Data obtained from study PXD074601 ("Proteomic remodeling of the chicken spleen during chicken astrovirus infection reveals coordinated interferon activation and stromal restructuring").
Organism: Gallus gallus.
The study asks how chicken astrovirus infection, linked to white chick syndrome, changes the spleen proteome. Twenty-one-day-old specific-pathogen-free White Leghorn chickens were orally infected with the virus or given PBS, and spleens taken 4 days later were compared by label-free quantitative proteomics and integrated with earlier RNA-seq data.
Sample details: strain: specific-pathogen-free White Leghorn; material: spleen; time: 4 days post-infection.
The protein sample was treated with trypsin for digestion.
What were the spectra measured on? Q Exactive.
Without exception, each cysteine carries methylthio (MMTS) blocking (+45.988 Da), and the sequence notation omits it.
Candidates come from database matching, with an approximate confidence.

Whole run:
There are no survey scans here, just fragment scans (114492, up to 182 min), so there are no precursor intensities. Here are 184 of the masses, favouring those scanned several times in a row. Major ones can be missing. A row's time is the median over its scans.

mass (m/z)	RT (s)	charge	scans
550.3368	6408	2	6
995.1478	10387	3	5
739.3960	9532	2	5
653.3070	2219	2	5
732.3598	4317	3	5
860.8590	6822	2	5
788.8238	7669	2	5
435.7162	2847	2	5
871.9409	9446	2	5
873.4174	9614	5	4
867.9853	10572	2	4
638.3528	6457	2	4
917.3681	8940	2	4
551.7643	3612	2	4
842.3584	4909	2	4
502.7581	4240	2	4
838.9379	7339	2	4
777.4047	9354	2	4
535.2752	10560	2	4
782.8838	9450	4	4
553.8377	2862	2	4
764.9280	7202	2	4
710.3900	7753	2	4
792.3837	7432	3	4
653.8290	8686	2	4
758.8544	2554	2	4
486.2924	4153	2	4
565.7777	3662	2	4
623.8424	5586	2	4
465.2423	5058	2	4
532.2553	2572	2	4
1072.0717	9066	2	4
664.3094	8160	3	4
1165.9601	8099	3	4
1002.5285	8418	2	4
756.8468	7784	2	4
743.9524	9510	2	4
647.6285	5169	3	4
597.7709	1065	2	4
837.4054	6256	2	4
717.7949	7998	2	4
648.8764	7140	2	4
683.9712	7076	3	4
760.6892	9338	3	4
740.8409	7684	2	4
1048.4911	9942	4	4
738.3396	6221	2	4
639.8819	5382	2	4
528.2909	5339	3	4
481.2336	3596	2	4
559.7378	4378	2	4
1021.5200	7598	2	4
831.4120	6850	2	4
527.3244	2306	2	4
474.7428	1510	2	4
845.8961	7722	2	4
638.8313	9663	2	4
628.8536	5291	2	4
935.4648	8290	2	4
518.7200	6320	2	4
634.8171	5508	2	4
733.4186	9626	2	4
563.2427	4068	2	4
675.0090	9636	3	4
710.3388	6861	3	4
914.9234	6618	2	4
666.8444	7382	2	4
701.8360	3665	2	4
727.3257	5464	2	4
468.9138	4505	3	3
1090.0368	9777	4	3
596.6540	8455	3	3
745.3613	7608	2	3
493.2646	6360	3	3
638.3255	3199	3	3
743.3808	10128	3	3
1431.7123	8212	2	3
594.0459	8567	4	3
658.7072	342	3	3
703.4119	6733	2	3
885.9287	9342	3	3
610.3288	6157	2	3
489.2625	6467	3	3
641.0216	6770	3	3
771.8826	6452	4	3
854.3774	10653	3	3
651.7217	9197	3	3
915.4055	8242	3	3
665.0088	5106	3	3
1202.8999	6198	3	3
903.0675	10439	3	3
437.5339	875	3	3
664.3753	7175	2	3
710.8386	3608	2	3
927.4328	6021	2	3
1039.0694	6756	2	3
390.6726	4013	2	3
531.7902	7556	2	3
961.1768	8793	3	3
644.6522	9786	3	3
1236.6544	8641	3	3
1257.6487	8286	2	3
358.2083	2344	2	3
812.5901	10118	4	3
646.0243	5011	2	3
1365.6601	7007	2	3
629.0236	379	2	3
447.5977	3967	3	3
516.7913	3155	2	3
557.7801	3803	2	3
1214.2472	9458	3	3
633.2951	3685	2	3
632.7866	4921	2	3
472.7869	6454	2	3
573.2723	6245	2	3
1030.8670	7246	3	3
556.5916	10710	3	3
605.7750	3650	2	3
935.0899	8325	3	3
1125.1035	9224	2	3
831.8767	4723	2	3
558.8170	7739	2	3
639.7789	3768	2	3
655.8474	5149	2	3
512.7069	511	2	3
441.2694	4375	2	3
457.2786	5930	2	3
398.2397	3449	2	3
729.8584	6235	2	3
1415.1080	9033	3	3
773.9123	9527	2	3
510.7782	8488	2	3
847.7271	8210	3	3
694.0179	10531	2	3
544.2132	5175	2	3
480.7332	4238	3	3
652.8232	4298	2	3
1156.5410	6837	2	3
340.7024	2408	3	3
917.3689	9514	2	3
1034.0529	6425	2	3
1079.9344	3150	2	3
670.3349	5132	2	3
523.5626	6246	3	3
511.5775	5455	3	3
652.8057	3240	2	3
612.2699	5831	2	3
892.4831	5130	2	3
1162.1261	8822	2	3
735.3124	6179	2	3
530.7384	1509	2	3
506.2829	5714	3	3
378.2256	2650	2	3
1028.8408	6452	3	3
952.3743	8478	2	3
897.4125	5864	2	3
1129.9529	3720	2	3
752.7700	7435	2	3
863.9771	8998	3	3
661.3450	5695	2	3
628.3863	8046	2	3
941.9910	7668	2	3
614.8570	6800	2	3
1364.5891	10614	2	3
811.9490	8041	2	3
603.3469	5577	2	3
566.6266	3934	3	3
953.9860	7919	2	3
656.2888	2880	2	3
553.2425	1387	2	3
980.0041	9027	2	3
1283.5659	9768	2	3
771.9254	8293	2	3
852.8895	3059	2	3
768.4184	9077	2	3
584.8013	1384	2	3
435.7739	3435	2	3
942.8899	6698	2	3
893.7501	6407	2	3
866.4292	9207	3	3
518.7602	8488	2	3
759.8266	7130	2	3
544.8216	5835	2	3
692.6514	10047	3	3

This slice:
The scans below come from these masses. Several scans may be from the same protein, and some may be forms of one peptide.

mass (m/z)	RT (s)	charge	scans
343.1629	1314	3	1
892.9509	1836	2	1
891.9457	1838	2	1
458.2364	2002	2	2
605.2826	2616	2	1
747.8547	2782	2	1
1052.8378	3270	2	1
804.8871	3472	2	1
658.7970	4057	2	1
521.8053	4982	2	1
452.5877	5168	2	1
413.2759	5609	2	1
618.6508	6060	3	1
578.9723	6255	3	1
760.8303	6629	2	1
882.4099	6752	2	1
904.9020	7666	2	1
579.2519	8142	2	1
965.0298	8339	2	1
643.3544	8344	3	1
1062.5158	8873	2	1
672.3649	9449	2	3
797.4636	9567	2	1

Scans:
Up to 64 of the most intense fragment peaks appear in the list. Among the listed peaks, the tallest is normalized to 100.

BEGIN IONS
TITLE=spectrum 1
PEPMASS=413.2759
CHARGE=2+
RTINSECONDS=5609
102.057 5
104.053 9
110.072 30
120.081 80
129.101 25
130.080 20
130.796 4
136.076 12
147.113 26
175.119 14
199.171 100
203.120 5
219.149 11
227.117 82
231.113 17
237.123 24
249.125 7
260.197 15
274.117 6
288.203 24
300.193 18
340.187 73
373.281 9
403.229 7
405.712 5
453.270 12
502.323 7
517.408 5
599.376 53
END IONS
Assignments:
y1: 147.11
y2: 260.20
y3: 373.28
y4: 502.32
y5: 599.38
y5^2: 300.19
b4: 453.27
y1-H2O: 129.10
Likeliest peptide: LLPELLK, 65%; ILPELLK, 25%
Leucine and isoleucine cannot be told apart here.

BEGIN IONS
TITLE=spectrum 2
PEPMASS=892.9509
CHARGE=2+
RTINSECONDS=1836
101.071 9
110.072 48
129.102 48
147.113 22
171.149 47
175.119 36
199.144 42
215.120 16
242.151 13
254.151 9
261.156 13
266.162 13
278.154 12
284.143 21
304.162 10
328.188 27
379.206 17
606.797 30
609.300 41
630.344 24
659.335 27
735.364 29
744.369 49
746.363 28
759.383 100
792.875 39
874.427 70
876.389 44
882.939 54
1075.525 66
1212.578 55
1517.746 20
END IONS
Assignments:
y1: 147.11
y2: 278.15
y3: 379.21
y10: 1075.53
y11: 1212.58
y11^2: 606.80
y15^2: 792.88
b2: 199.14
b3: 328.19
b13^2: 659.34
y1-H2O: 129.10
b15-H2O^2: 744.37
a2: 171.15
prec-H2O^2: 882.94
Imm-Q: 101.07
Imm-H: 110.07
Likeliest peptide: VVEATAHGLSHSQSTMK at M+2, 99%

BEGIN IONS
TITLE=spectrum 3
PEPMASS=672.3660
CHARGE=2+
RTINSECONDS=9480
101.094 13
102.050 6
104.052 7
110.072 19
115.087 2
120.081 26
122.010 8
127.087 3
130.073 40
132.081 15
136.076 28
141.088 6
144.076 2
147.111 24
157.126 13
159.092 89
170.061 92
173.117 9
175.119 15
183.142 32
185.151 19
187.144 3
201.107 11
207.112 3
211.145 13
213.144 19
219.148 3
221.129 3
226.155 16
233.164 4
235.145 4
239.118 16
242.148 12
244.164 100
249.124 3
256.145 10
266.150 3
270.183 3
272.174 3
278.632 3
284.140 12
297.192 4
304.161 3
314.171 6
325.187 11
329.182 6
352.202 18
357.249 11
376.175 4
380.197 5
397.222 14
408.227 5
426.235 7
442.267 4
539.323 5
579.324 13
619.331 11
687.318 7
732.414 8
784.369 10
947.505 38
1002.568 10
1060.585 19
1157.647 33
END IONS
Assignments:
y1: 147.11
y2: 244.16
y3: 357.25
y5: 619.33
y6: 732.41
y8: 947.51
y9: 1060.59
y10: 1157.65
y10^2: 579.32
b2: 284.14
b3: 397.22
y2-H2O: 226.16
y7-H2O^2: 408.23
a2: 256.15
internal PL: 211.15
internal PLN: 325.19
internal LNT: 329.18
internal LLC: 376.18
internal PLNT: 426.24
internal LNTL: 442.27
Imm-W: 159.09
Likeliest peptide: WPLNTLLCLPK, 99%

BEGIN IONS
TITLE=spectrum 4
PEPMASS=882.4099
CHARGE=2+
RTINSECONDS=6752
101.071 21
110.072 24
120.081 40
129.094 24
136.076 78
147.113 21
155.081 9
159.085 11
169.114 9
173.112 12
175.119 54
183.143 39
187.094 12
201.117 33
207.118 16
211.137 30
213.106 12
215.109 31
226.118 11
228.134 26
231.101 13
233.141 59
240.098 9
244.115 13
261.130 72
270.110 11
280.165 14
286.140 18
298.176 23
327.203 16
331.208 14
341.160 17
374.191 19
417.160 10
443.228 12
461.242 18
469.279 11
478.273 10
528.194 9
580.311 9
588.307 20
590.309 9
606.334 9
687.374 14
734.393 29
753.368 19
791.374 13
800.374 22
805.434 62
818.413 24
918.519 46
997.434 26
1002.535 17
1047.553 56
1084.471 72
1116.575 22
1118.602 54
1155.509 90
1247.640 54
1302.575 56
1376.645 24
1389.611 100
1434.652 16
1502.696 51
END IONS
Assignments:
y1: 175.12
y5: 590.31
y6: 753.37
y8: 997.43
y9: 1084.47
y10: 1155.51
y11: 1302.58
y12: 1389.61
y13: 1502.70
y14^2: 800.37
b4: 461.24
y14-H2O^2: 791.37
b4-H2O: 443.23
internal PLS-H2O: 280.17
internal PLS: 298.18
Imm-Q: 101.07
Imm-F: 120.08
Imm-Y: 136.08
Likeliest peptide: YPLSFASDEYQGVMR at M+1, 99%

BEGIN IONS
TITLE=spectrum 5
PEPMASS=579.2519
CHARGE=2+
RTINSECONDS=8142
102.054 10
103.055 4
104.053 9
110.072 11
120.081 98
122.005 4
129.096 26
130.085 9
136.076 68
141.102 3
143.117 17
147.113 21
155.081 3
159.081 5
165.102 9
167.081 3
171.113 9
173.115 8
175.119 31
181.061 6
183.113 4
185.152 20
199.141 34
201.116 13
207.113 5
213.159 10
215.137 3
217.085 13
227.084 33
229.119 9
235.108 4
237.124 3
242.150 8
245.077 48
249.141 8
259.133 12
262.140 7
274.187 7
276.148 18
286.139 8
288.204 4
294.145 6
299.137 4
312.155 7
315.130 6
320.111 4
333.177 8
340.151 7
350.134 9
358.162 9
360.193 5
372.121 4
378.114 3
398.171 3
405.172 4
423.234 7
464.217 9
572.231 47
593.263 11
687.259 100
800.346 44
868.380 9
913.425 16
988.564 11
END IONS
Assignments:
y1: 175.12
y3: 423.23
y4: 572.23
y5: 687.26
y6: 800.35
y7: 913.43
b2: 245.08
b3: 358.16
b3-H2O: 340.15
a1: 102.05
a2: 217.09
internal DL: 229.12
internal IDC: 378.11
Imm-F: 120.08
Likeliest peptide: EDLIDCFTR, 99%

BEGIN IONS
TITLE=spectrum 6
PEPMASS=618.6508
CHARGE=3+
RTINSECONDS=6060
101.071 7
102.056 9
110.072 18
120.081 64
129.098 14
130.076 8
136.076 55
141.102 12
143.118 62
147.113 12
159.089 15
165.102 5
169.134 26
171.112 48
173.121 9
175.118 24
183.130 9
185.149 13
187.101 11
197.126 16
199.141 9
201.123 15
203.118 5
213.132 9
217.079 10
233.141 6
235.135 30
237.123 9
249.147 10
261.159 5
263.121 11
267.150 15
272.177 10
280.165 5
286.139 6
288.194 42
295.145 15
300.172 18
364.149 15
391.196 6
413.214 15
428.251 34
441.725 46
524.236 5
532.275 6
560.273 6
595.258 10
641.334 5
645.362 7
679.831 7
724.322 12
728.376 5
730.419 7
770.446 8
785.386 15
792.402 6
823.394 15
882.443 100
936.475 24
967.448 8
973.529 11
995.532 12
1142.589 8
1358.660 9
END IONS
Assignments:
y1: 175.12
y5: 641.33
y6: 728.38
y7: 785.39
y8: 882.44
y8^2: 441.73
y9: 995.53
y10: 1142.59
y12: 1358.66
y12^2: 679.83
b2: 171.11
a2: 143.12
internal TDF: 364.15
internal PVTDF: 560.27
Imm-E: 102.06
Imm-H: 110.07
Imm-F: 120.08
Likeliest peptide: AVEPVTDFLPGSTHDIR, 99%

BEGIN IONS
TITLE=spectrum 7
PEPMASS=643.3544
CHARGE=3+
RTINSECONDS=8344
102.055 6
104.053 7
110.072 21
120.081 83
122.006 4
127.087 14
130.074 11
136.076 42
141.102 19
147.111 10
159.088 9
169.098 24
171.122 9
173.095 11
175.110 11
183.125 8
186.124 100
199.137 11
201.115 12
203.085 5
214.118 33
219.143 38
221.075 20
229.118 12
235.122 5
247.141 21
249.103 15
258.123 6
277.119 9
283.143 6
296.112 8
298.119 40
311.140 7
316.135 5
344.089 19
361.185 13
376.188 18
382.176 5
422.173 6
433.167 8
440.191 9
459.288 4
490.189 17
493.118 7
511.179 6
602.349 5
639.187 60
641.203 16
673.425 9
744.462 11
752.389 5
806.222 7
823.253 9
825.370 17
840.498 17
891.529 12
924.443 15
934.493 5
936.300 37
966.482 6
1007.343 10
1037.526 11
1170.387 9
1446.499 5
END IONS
Assignments:
y1: 147.11
y4: 459.29
y6: 673.43
y7: 744.46
y8: 891.53
y15^2: 840.50
b7: 825.37
b8: 924.44
b9: 1037.53
a2: 221.08
Imm-E: 102.06
Imm-F: 120.08
Likeliest peptide: VCPRPPEVLFATINVVK, 99%

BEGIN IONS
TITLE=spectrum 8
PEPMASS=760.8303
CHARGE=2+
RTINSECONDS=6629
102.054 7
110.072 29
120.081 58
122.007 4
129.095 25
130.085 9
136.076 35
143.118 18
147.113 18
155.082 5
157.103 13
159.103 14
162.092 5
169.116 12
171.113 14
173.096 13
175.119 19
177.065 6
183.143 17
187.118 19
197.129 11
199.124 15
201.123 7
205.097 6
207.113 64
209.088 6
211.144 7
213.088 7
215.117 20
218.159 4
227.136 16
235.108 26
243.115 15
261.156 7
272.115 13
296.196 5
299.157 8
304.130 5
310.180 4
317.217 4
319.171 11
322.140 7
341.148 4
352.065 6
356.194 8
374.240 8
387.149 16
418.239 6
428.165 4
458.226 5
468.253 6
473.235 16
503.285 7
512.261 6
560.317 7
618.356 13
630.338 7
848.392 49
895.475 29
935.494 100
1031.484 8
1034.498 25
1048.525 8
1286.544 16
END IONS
Assignments:
y1: 175.12
y3: 319.17
y4: 418.24
y6: 618.36
y9: 935.49
y9^2: 468.25
y12: 1286.54
b2: 235.11
b3: 322.14
b3-H2O: 304.13
a2: 207.11
internal SCD: 352.07
Imm-F: 120.08
Imm-Y: 136.08
Likeliest peptide: SFSCDPGYSLVGSR, 99%

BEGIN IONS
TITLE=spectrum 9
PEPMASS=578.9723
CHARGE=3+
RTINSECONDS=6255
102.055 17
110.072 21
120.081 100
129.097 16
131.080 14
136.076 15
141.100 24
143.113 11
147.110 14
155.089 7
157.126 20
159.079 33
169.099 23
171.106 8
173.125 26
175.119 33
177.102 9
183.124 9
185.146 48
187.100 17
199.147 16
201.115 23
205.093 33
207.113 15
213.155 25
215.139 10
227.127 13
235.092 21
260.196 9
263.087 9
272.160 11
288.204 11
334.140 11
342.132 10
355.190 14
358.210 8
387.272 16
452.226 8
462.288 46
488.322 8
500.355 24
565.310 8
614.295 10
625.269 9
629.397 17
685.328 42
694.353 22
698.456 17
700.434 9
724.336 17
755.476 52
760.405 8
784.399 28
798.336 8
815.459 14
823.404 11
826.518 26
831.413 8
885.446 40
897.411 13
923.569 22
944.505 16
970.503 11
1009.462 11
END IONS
Assignments:
y1: 175.12
y2: 288.20
y3: 387.27
y4: 500.36
y5: 629.40
y6: 700.43
y7: 815.46
y8: 944.51
b5: 452.23
b6: 565.31
b7: 694.35
Imm-E: 102.06
Imm-H: 110.07
Likeliest peptide: GSGLHIEPEDAELVLR, 99%

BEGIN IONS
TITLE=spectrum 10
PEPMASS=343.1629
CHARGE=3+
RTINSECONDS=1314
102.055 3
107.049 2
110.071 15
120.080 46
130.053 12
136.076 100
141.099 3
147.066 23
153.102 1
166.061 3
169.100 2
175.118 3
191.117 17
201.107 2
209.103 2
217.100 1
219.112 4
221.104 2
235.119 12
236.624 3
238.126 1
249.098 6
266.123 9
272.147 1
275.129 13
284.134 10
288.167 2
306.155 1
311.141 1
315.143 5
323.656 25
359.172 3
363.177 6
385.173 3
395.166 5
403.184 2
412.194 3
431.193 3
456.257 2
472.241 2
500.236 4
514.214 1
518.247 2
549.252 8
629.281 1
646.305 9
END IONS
Assignments: none made
Likeliest peptide: unknown

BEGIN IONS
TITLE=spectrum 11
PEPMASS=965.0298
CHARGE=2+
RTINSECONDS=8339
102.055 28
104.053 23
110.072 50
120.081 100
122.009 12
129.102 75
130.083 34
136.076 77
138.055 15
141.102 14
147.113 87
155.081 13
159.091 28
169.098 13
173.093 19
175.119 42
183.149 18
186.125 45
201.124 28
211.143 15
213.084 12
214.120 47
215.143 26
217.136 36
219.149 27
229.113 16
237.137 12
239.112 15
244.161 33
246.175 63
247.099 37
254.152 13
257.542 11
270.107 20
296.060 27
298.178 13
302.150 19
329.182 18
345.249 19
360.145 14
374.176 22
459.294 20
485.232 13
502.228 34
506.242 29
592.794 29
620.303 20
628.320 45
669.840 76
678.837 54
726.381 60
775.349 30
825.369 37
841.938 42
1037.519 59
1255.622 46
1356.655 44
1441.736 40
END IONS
Assignments:
y1: 147.11
y2: 246.18
y3: 345.25
y4: 459.29
b4: 502.23
b7: 825.37
b9: 1037.52
b10^2: 592.79
b11: 1255.62
b11^2: 628.32
b12: 1356.66
b12^2: 678.84
b15^2: 841.94
y1-H2O: 129.10
y1-NH3: 130.08
b12-H2O^2: 669.84
b13-H2O^2: 726.38
internal TIN: 329.18
Imm-E: 102.06
Imm-F: 120.08
Likeliest peptide: VCPRPPEVLFATINVVK at M+1, 99%

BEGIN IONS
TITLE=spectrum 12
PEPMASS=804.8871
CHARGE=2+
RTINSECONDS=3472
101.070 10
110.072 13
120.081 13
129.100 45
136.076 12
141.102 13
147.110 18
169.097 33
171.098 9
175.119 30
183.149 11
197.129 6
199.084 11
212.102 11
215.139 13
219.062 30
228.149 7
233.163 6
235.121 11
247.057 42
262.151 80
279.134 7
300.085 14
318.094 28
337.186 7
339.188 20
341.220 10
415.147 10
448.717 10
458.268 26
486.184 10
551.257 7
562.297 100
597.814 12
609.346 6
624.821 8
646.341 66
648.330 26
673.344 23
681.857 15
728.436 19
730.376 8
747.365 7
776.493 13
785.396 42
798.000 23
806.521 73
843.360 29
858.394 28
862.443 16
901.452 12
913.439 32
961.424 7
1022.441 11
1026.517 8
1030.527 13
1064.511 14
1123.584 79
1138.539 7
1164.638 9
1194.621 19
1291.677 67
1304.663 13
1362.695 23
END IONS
Assignments:
y1: 175.12
y2: 262.15
y6: 648.33
y7: 785.40
y8: 913.44
y10: 1123.58
y10^2: 562.30
y11: 1194.62
y11^2: 597.81
y12: 1291.68
y12^2: 646.34
y13: 1362.70
y13^2: 681.86
y14^2: 730.38
b2: 247.06
b3: 318.09
b4: 415.15
b5: 486.18
y8-NH3^2: 448.72
y13-NH3^2: 673.34
b3-H2O: 300.09
b11-H2O^2: 551.26
a2: 219.06
internal PA-CO: 141.10
internal PA: 169.10
internal TI-H2O: 197.13
internal TI: 215.14
internal PAPA: 337.19
Imm-Q: 101.07
Imm-H: 110.07
Likeliest peptide: CPAPAPLQHGTIDSR, 99%

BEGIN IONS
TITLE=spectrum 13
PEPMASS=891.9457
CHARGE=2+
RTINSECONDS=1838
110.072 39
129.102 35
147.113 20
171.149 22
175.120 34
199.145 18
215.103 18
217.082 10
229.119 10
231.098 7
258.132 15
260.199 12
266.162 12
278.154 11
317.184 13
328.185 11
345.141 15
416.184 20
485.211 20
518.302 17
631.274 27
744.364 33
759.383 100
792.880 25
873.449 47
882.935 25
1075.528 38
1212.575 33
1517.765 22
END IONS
Assignments:
y1: 147.11
y2: 278.15
y10: 1075.53
y11: 1212.58
y15^2: 792.88
b2: 199.15
b3: 328.19
y1-H2O: 129.10
b15-H2O^2: 744.36
a2: 171.15
prec-H2O^2: 882.94
Imm-H: 110.07
Likeliest peptide: VVEATAHGLSHSQSTMK, 90%

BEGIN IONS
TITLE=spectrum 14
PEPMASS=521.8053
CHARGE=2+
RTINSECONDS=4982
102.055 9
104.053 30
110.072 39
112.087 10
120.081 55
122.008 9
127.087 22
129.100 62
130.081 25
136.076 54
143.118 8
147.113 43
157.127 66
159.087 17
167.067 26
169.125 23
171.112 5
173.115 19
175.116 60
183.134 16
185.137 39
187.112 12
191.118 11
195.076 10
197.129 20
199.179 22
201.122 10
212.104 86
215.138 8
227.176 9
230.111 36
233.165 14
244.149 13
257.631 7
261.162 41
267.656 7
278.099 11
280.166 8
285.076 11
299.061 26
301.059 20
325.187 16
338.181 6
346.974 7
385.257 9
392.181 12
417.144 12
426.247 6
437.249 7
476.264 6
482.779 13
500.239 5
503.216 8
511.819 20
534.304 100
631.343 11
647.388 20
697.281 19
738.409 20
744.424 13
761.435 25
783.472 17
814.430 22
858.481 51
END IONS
Assignments:
y1: 175.12
y2: 338.18
y3: 437.25
y4: 534.30
y4^2: 267.66
y5: 647.39
y6: 761.44
y7: 858.48
internal LPN: 325.19
Imm-R-NH3: 112.09
Imm-Y: 136.08
Likeliest peptide: ALPNIPVYR, 99%

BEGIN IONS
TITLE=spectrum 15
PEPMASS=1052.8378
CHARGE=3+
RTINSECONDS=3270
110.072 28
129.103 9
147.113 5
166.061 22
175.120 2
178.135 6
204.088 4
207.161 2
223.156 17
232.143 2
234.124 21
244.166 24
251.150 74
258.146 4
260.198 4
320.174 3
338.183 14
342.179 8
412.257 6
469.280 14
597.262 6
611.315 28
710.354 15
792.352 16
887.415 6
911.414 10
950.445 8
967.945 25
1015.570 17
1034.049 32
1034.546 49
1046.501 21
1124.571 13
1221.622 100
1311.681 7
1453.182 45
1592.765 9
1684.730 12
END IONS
Assignments:
y1: 147.11
y2: 244.17
y4: 412.26
y5: 469.28
y11: 1124.57
y12: 1221.62
y12^2: 611.32
y15: 1592.77
y28^2: 1453.18
b2: 251.15
b3: 338.18
b6: 597.26
b7: 710.35
b18^2: 967.95
y1-H2O: 129.10
b3-H2O: 320.17
a2: 223.16
prec-H2O^3: 1046.50
internal SGI: 258.15
Imm-H: 110.07
Likeliest peptide: LHSDSGISVDSQSLHDQQPPNQSTQGPAPK at M+1, 90%

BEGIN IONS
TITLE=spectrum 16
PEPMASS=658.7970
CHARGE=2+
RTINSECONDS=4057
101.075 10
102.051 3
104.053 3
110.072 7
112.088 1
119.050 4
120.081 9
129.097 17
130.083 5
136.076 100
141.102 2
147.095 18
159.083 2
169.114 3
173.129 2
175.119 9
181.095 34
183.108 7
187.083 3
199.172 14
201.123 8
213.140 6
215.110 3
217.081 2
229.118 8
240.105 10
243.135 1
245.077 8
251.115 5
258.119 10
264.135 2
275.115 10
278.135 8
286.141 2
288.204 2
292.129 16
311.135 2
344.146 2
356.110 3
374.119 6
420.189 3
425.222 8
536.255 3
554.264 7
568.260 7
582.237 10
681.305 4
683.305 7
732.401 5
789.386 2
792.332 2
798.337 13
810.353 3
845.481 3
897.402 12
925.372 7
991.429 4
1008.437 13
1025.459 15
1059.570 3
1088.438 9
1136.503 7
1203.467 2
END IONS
Assignments:
y3: 425.22
y4: 554.26
y5: 683.31
y6: 798.34
y7: 897.40
y8: 1025.46
b2: 292.13
b3: 420.19
y4-H2O: 536.26
y8-NH3: 1008.44
y9-NH3: 1136.50
y9-H2O^2: 568.26
a2: 264.14
internal DE-CO: 217.08
internal DE: 245.08
internal VDE: 344.15
internal DEE-H2O: 356.11
internal DEE: 374.12
Imm-M: 104.05
Imm-F: 120.08
Imm-Y: 136.08
Likeliest peptide: YQQVDEEFMK, 99%

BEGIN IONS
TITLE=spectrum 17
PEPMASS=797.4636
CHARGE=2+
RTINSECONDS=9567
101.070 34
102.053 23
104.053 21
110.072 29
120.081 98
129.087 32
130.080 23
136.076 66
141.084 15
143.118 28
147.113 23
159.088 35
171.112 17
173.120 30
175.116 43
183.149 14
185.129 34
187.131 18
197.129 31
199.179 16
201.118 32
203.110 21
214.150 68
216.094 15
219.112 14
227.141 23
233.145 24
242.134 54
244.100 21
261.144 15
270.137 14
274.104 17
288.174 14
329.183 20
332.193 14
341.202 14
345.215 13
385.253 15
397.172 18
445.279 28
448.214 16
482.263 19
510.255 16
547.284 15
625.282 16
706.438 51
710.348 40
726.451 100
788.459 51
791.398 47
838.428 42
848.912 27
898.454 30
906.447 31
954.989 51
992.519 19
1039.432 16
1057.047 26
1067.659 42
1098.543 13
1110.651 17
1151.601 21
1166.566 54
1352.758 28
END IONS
Assignments:
y1: 147.11
y3: 332.19
y4: 445.28
y7: 726.45
y10: 1067.66
y13: 1352.76
b4-NH3: 397.17
b5-NH3: 510.26
b6-NH3: 625.28
a1: 101.07
a3: 329.18
prec-H2O^2: 788.46
Likeliest peptide: QIDGIDLLPAILQGK, 90%

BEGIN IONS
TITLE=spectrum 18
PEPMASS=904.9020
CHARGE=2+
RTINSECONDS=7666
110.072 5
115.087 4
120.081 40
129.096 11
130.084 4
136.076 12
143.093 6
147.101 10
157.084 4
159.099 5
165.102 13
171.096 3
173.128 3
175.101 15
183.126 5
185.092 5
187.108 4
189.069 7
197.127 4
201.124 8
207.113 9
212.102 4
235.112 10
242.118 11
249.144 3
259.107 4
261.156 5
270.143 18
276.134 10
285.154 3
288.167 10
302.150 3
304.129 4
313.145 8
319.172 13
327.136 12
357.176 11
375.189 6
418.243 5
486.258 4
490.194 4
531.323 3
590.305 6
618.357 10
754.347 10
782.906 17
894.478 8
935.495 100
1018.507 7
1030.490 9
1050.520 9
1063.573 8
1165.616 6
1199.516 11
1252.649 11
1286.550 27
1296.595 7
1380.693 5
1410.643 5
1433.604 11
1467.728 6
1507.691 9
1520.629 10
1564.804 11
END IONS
Assignments:
y3: 319.17
y4: 418.24
y5: 531.32
y6: 618.36
y9: 935.50
y10: 1050.52
y11: 1199.52
y12: 1286.55
y13: 1433.60
b4: 375.19
b3-H2O: 270.14
b4-H2O: 357.18
internal SL-CO: 173.13
internal SL: 201.12
Imm-F: 120.08
Imm-Y: 136.08
Likeliest peptide: SSLSFSCDPGYSLVGSR at M+1, 99%

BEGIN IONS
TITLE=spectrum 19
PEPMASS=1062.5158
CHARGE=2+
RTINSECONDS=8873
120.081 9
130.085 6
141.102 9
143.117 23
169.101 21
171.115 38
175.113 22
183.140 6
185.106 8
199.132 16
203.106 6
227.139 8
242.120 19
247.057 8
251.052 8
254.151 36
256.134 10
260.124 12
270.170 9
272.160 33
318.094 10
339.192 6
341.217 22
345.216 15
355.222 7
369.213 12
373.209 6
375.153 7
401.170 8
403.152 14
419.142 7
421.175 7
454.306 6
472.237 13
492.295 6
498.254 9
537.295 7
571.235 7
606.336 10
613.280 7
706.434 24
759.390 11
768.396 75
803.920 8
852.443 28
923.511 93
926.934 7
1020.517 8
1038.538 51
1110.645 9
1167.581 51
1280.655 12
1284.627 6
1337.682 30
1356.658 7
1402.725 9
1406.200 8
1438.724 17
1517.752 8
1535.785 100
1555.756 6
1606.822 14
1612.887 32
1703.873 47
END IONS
Assignments:
y4: 492.30
y5: 606.34
y8: 923.51
y9: 1038.54
y10: 1167.58
y11: 1280.66
y12: 1337.68
y13: 1438.72
y14: 1535.79
y14^2: 768.40
y15: 1606.82
y15^2: 803.92
y16: 1703.87
y16^2: 852.44
y17^2: 926.93
b2: 171.12
b3: 272.16
y14-H2O^2: 759.39
b3-H2O: 254.15
b4-H2O: 403.15
b6-H2O: 571.24
a2: 143.12
internal CP: 247.06
internal TC: 251.05
internal CPA: 318.09
internal PTGI: 369.21
internal TCPA: 419.14
internal PTGIE: 498.25
internal PTGIEN[Deamidated]: 613.28
Imm-F: 120.08
Likeliest peptide: AVTCPAPTGIEN[Deamidated]GFLNFAVR, 99%

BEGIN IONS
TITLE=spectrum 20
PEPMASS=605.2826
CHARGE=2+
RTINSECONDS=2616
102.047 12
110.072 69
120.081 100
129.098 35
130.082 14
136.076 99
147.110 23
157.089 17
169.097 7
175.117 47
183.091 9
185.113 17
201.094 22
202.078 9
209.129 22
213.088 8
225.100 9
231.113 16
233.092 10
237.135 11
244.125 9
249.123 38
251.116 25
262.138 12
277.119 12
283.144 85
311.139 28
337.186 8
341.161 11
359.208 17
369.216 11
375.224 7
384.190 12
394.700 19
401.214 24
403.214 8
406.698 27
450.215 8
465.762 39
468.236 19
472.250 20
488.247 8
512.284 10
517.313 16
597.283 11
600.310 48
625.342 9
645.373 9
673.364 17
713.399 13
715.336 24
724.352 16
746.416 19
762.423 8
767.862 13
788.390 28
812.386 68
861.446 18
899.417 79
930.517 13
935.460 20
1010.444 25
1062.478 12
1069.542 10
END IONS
Assignments:
y1: 175.12
y3: 401.21
y4: 472.25
y5: 600.31
y6: 715.34
y7: 812.39
y7^2: 406.70
y8: 899.42
y8^2: 450.22
y9: 1062.48
b2: 311.14
y3-NH3: 384.19
a2: 283.14
internal AP: 169.10
internal PD: 213.09
Imm-F: 120.08
Imm-Y: 136.08
Likeliest peptide: FYSPDQAPER, 99%

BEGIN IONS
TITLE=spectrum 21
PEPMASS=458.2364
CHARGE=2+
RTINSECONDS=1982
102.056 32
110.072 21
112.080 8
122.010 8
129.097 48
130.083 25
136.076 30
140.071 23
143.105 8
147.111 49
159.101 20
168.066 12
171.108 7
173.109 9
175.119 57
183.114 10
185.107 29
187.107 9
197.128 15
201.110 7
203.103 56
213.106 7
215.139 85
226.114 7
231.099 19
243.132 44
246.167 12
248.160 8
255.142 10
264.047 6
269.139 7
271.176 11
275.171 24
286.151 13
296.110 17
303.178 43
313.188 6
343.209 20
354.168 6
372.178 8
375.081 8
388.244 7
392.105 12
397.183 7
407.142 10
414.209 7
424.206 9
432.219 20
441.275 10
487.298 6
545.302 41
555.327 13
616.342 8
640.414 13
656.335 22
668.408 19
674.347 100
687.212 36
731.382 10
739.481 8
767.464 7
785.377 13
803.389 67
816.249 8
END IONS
Assignments: none made
Likeliest peptide: no peptide assigned

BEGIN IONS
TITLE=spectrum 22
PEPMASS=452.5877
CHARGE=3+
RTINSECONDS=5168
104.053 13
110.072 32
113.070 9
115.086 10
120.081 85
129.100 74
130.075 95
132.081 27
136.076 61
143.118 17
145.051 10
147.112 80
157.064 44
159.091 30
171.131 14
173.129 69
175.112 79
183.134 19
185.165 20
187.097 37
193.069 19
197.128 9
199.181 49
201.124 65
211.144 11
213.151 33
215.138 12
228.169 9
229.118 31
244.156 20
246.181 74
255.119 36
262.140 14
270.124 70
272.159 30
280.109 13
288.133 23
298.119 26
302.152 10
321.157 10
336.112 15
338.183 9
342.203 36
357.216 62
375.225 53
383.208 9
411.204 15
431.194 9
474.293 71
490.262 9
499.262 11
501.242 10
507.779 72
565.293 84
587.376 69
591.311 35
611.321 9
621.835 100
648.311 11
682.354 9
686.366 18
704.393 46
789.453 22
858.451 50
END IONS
Assignments:
y2: 338.18
y3: 501.24
y4: 648.31
y6: 858.45
y7^2: 507.78
y8^2: 565.29
y9^2: 621.84
b3: 342.20
y2-NH3: 321.16
y7-NH3^2: 499.26
a2: 199.18
Imm-F: 120.08
Imm-Y: 136.08
Likeliest peptide: LIDRPIFYYR, 99%

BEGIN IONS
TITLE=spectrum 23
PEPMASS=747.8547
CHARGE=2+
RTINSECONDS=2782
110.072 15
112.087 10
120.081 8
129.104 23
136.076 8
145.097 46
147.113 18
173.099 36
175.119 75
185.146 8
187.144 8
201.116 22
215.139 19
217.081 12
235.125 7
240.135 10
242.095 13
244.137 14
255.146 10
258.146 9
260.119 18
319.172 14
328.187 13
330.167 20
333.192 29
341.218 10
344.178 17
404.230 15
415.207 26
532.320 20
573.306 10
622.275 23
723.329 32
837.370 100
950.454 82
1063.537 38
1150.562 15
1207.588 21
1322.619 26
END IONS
Assignments:
y1: 175.12
y3: 319.17
y6: 622.28
y7: 723.33
y8: 837.37
y9: 950.45
y10: 1063.54
y11: 1150.56
y12: 1207.59
y13: 1322.62
y2-H2O: 244.14
a2: 145.10
internal SE: 217.08
internal GSL-H2O: 240.14
internal GSL: 258.15
internal LLN: 341.22
Imm-R-NH3: 112.09
Likeliest peptide: TADGSLLNTSSEGSR, 99%

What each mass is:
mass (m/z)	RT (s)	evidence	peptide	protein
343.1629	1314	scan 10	unassigned	-
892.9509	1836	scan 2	VVEATAHGLSHSQSTMK at M+2	PDGFRB
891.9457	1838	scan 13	VVEATAHGLSHSQSTMK	PDGFRB
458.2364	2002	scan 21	unassigned	-
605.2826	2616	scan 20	FYSPDQAPER	PDGFRB
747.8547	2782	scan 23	TADGSLLNTSSEGSR	FMR1
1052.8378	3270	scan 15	LHSDSGISVDSQSLHDQQPPNQSTQGPAPK at M+1	NGFR
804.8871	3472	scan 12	CPAPAPLQHGTIDSR	APOH
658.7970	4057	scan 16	YQQVDEEFMK	PDGFRB
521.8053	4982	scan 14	ALPNIPVYR	GALNS
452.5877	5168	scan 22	LIDRPIFYYR	GALNS
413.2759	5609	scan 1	LLPELLK (I or L uncertain)	GALNS
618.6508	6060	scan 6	AVEPVTDFLPGSTHDIR	PDGFRB
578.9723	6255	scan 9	GSGLHIEPEDAELVLR	PDGFRB
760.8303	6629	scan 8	SFSCDPGYSLVGSR	APOH
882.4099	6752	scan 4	YPLSFASDEYQGVMR at M+1	GALNS
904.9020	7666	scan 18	SSLSFSCDPGYSLVGSR at M+1	APOH
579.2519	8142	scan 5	EDLIDCFTR	NGFR
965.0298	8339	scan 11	VCPRPPEVLFATINVVK at M+1	APOH
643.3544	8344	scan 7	VCPRPPEVLFATINVVK	APOH
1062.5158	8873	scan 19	AVTCPAPTGIEN[Deamidated]GFLNFAVR	APOH
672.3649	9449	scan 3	WPLNTLLCLPK	APOH
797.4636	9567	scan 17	QIDGIDLLPAILQGK	GALNS

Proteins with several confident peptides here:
- Scans 1, 4, 14, 17 and 22: 5 peptides of N-acetylgalactosamine-6-sulfatase (GALNS, A0A8V0XWJ8). These scans cover residues 113-119, 164-172, 353-377 and 443-457 of its 547 residues.
- Scans 2, 6, 9, 13, 16 and 20: 5 peptides of Platelet-derived growth factor receptor beta (PDGFRB, A0A8V0YZE5). These scans cover residues 128-143, 198-207, 355-371, 713-729 and 1069-1078 of its 1193 residues.
- Scans 3, 7, 8, 11, 12, 18 and 19: 6 peptides of Beta-2-glycoprotein 1 (APOH, A0A8V1AKW2). These scans cover residues 46-62, 96-106, 108-122, 128-144 and 226-245 of its 411 residues.
- Scans 5 and 15: 2 peptides of Tumor necrosis factor receptor superfamily member 16 (NGFR, P18519). These scans cover residues 290-319 and 359-367 of its 416 residues.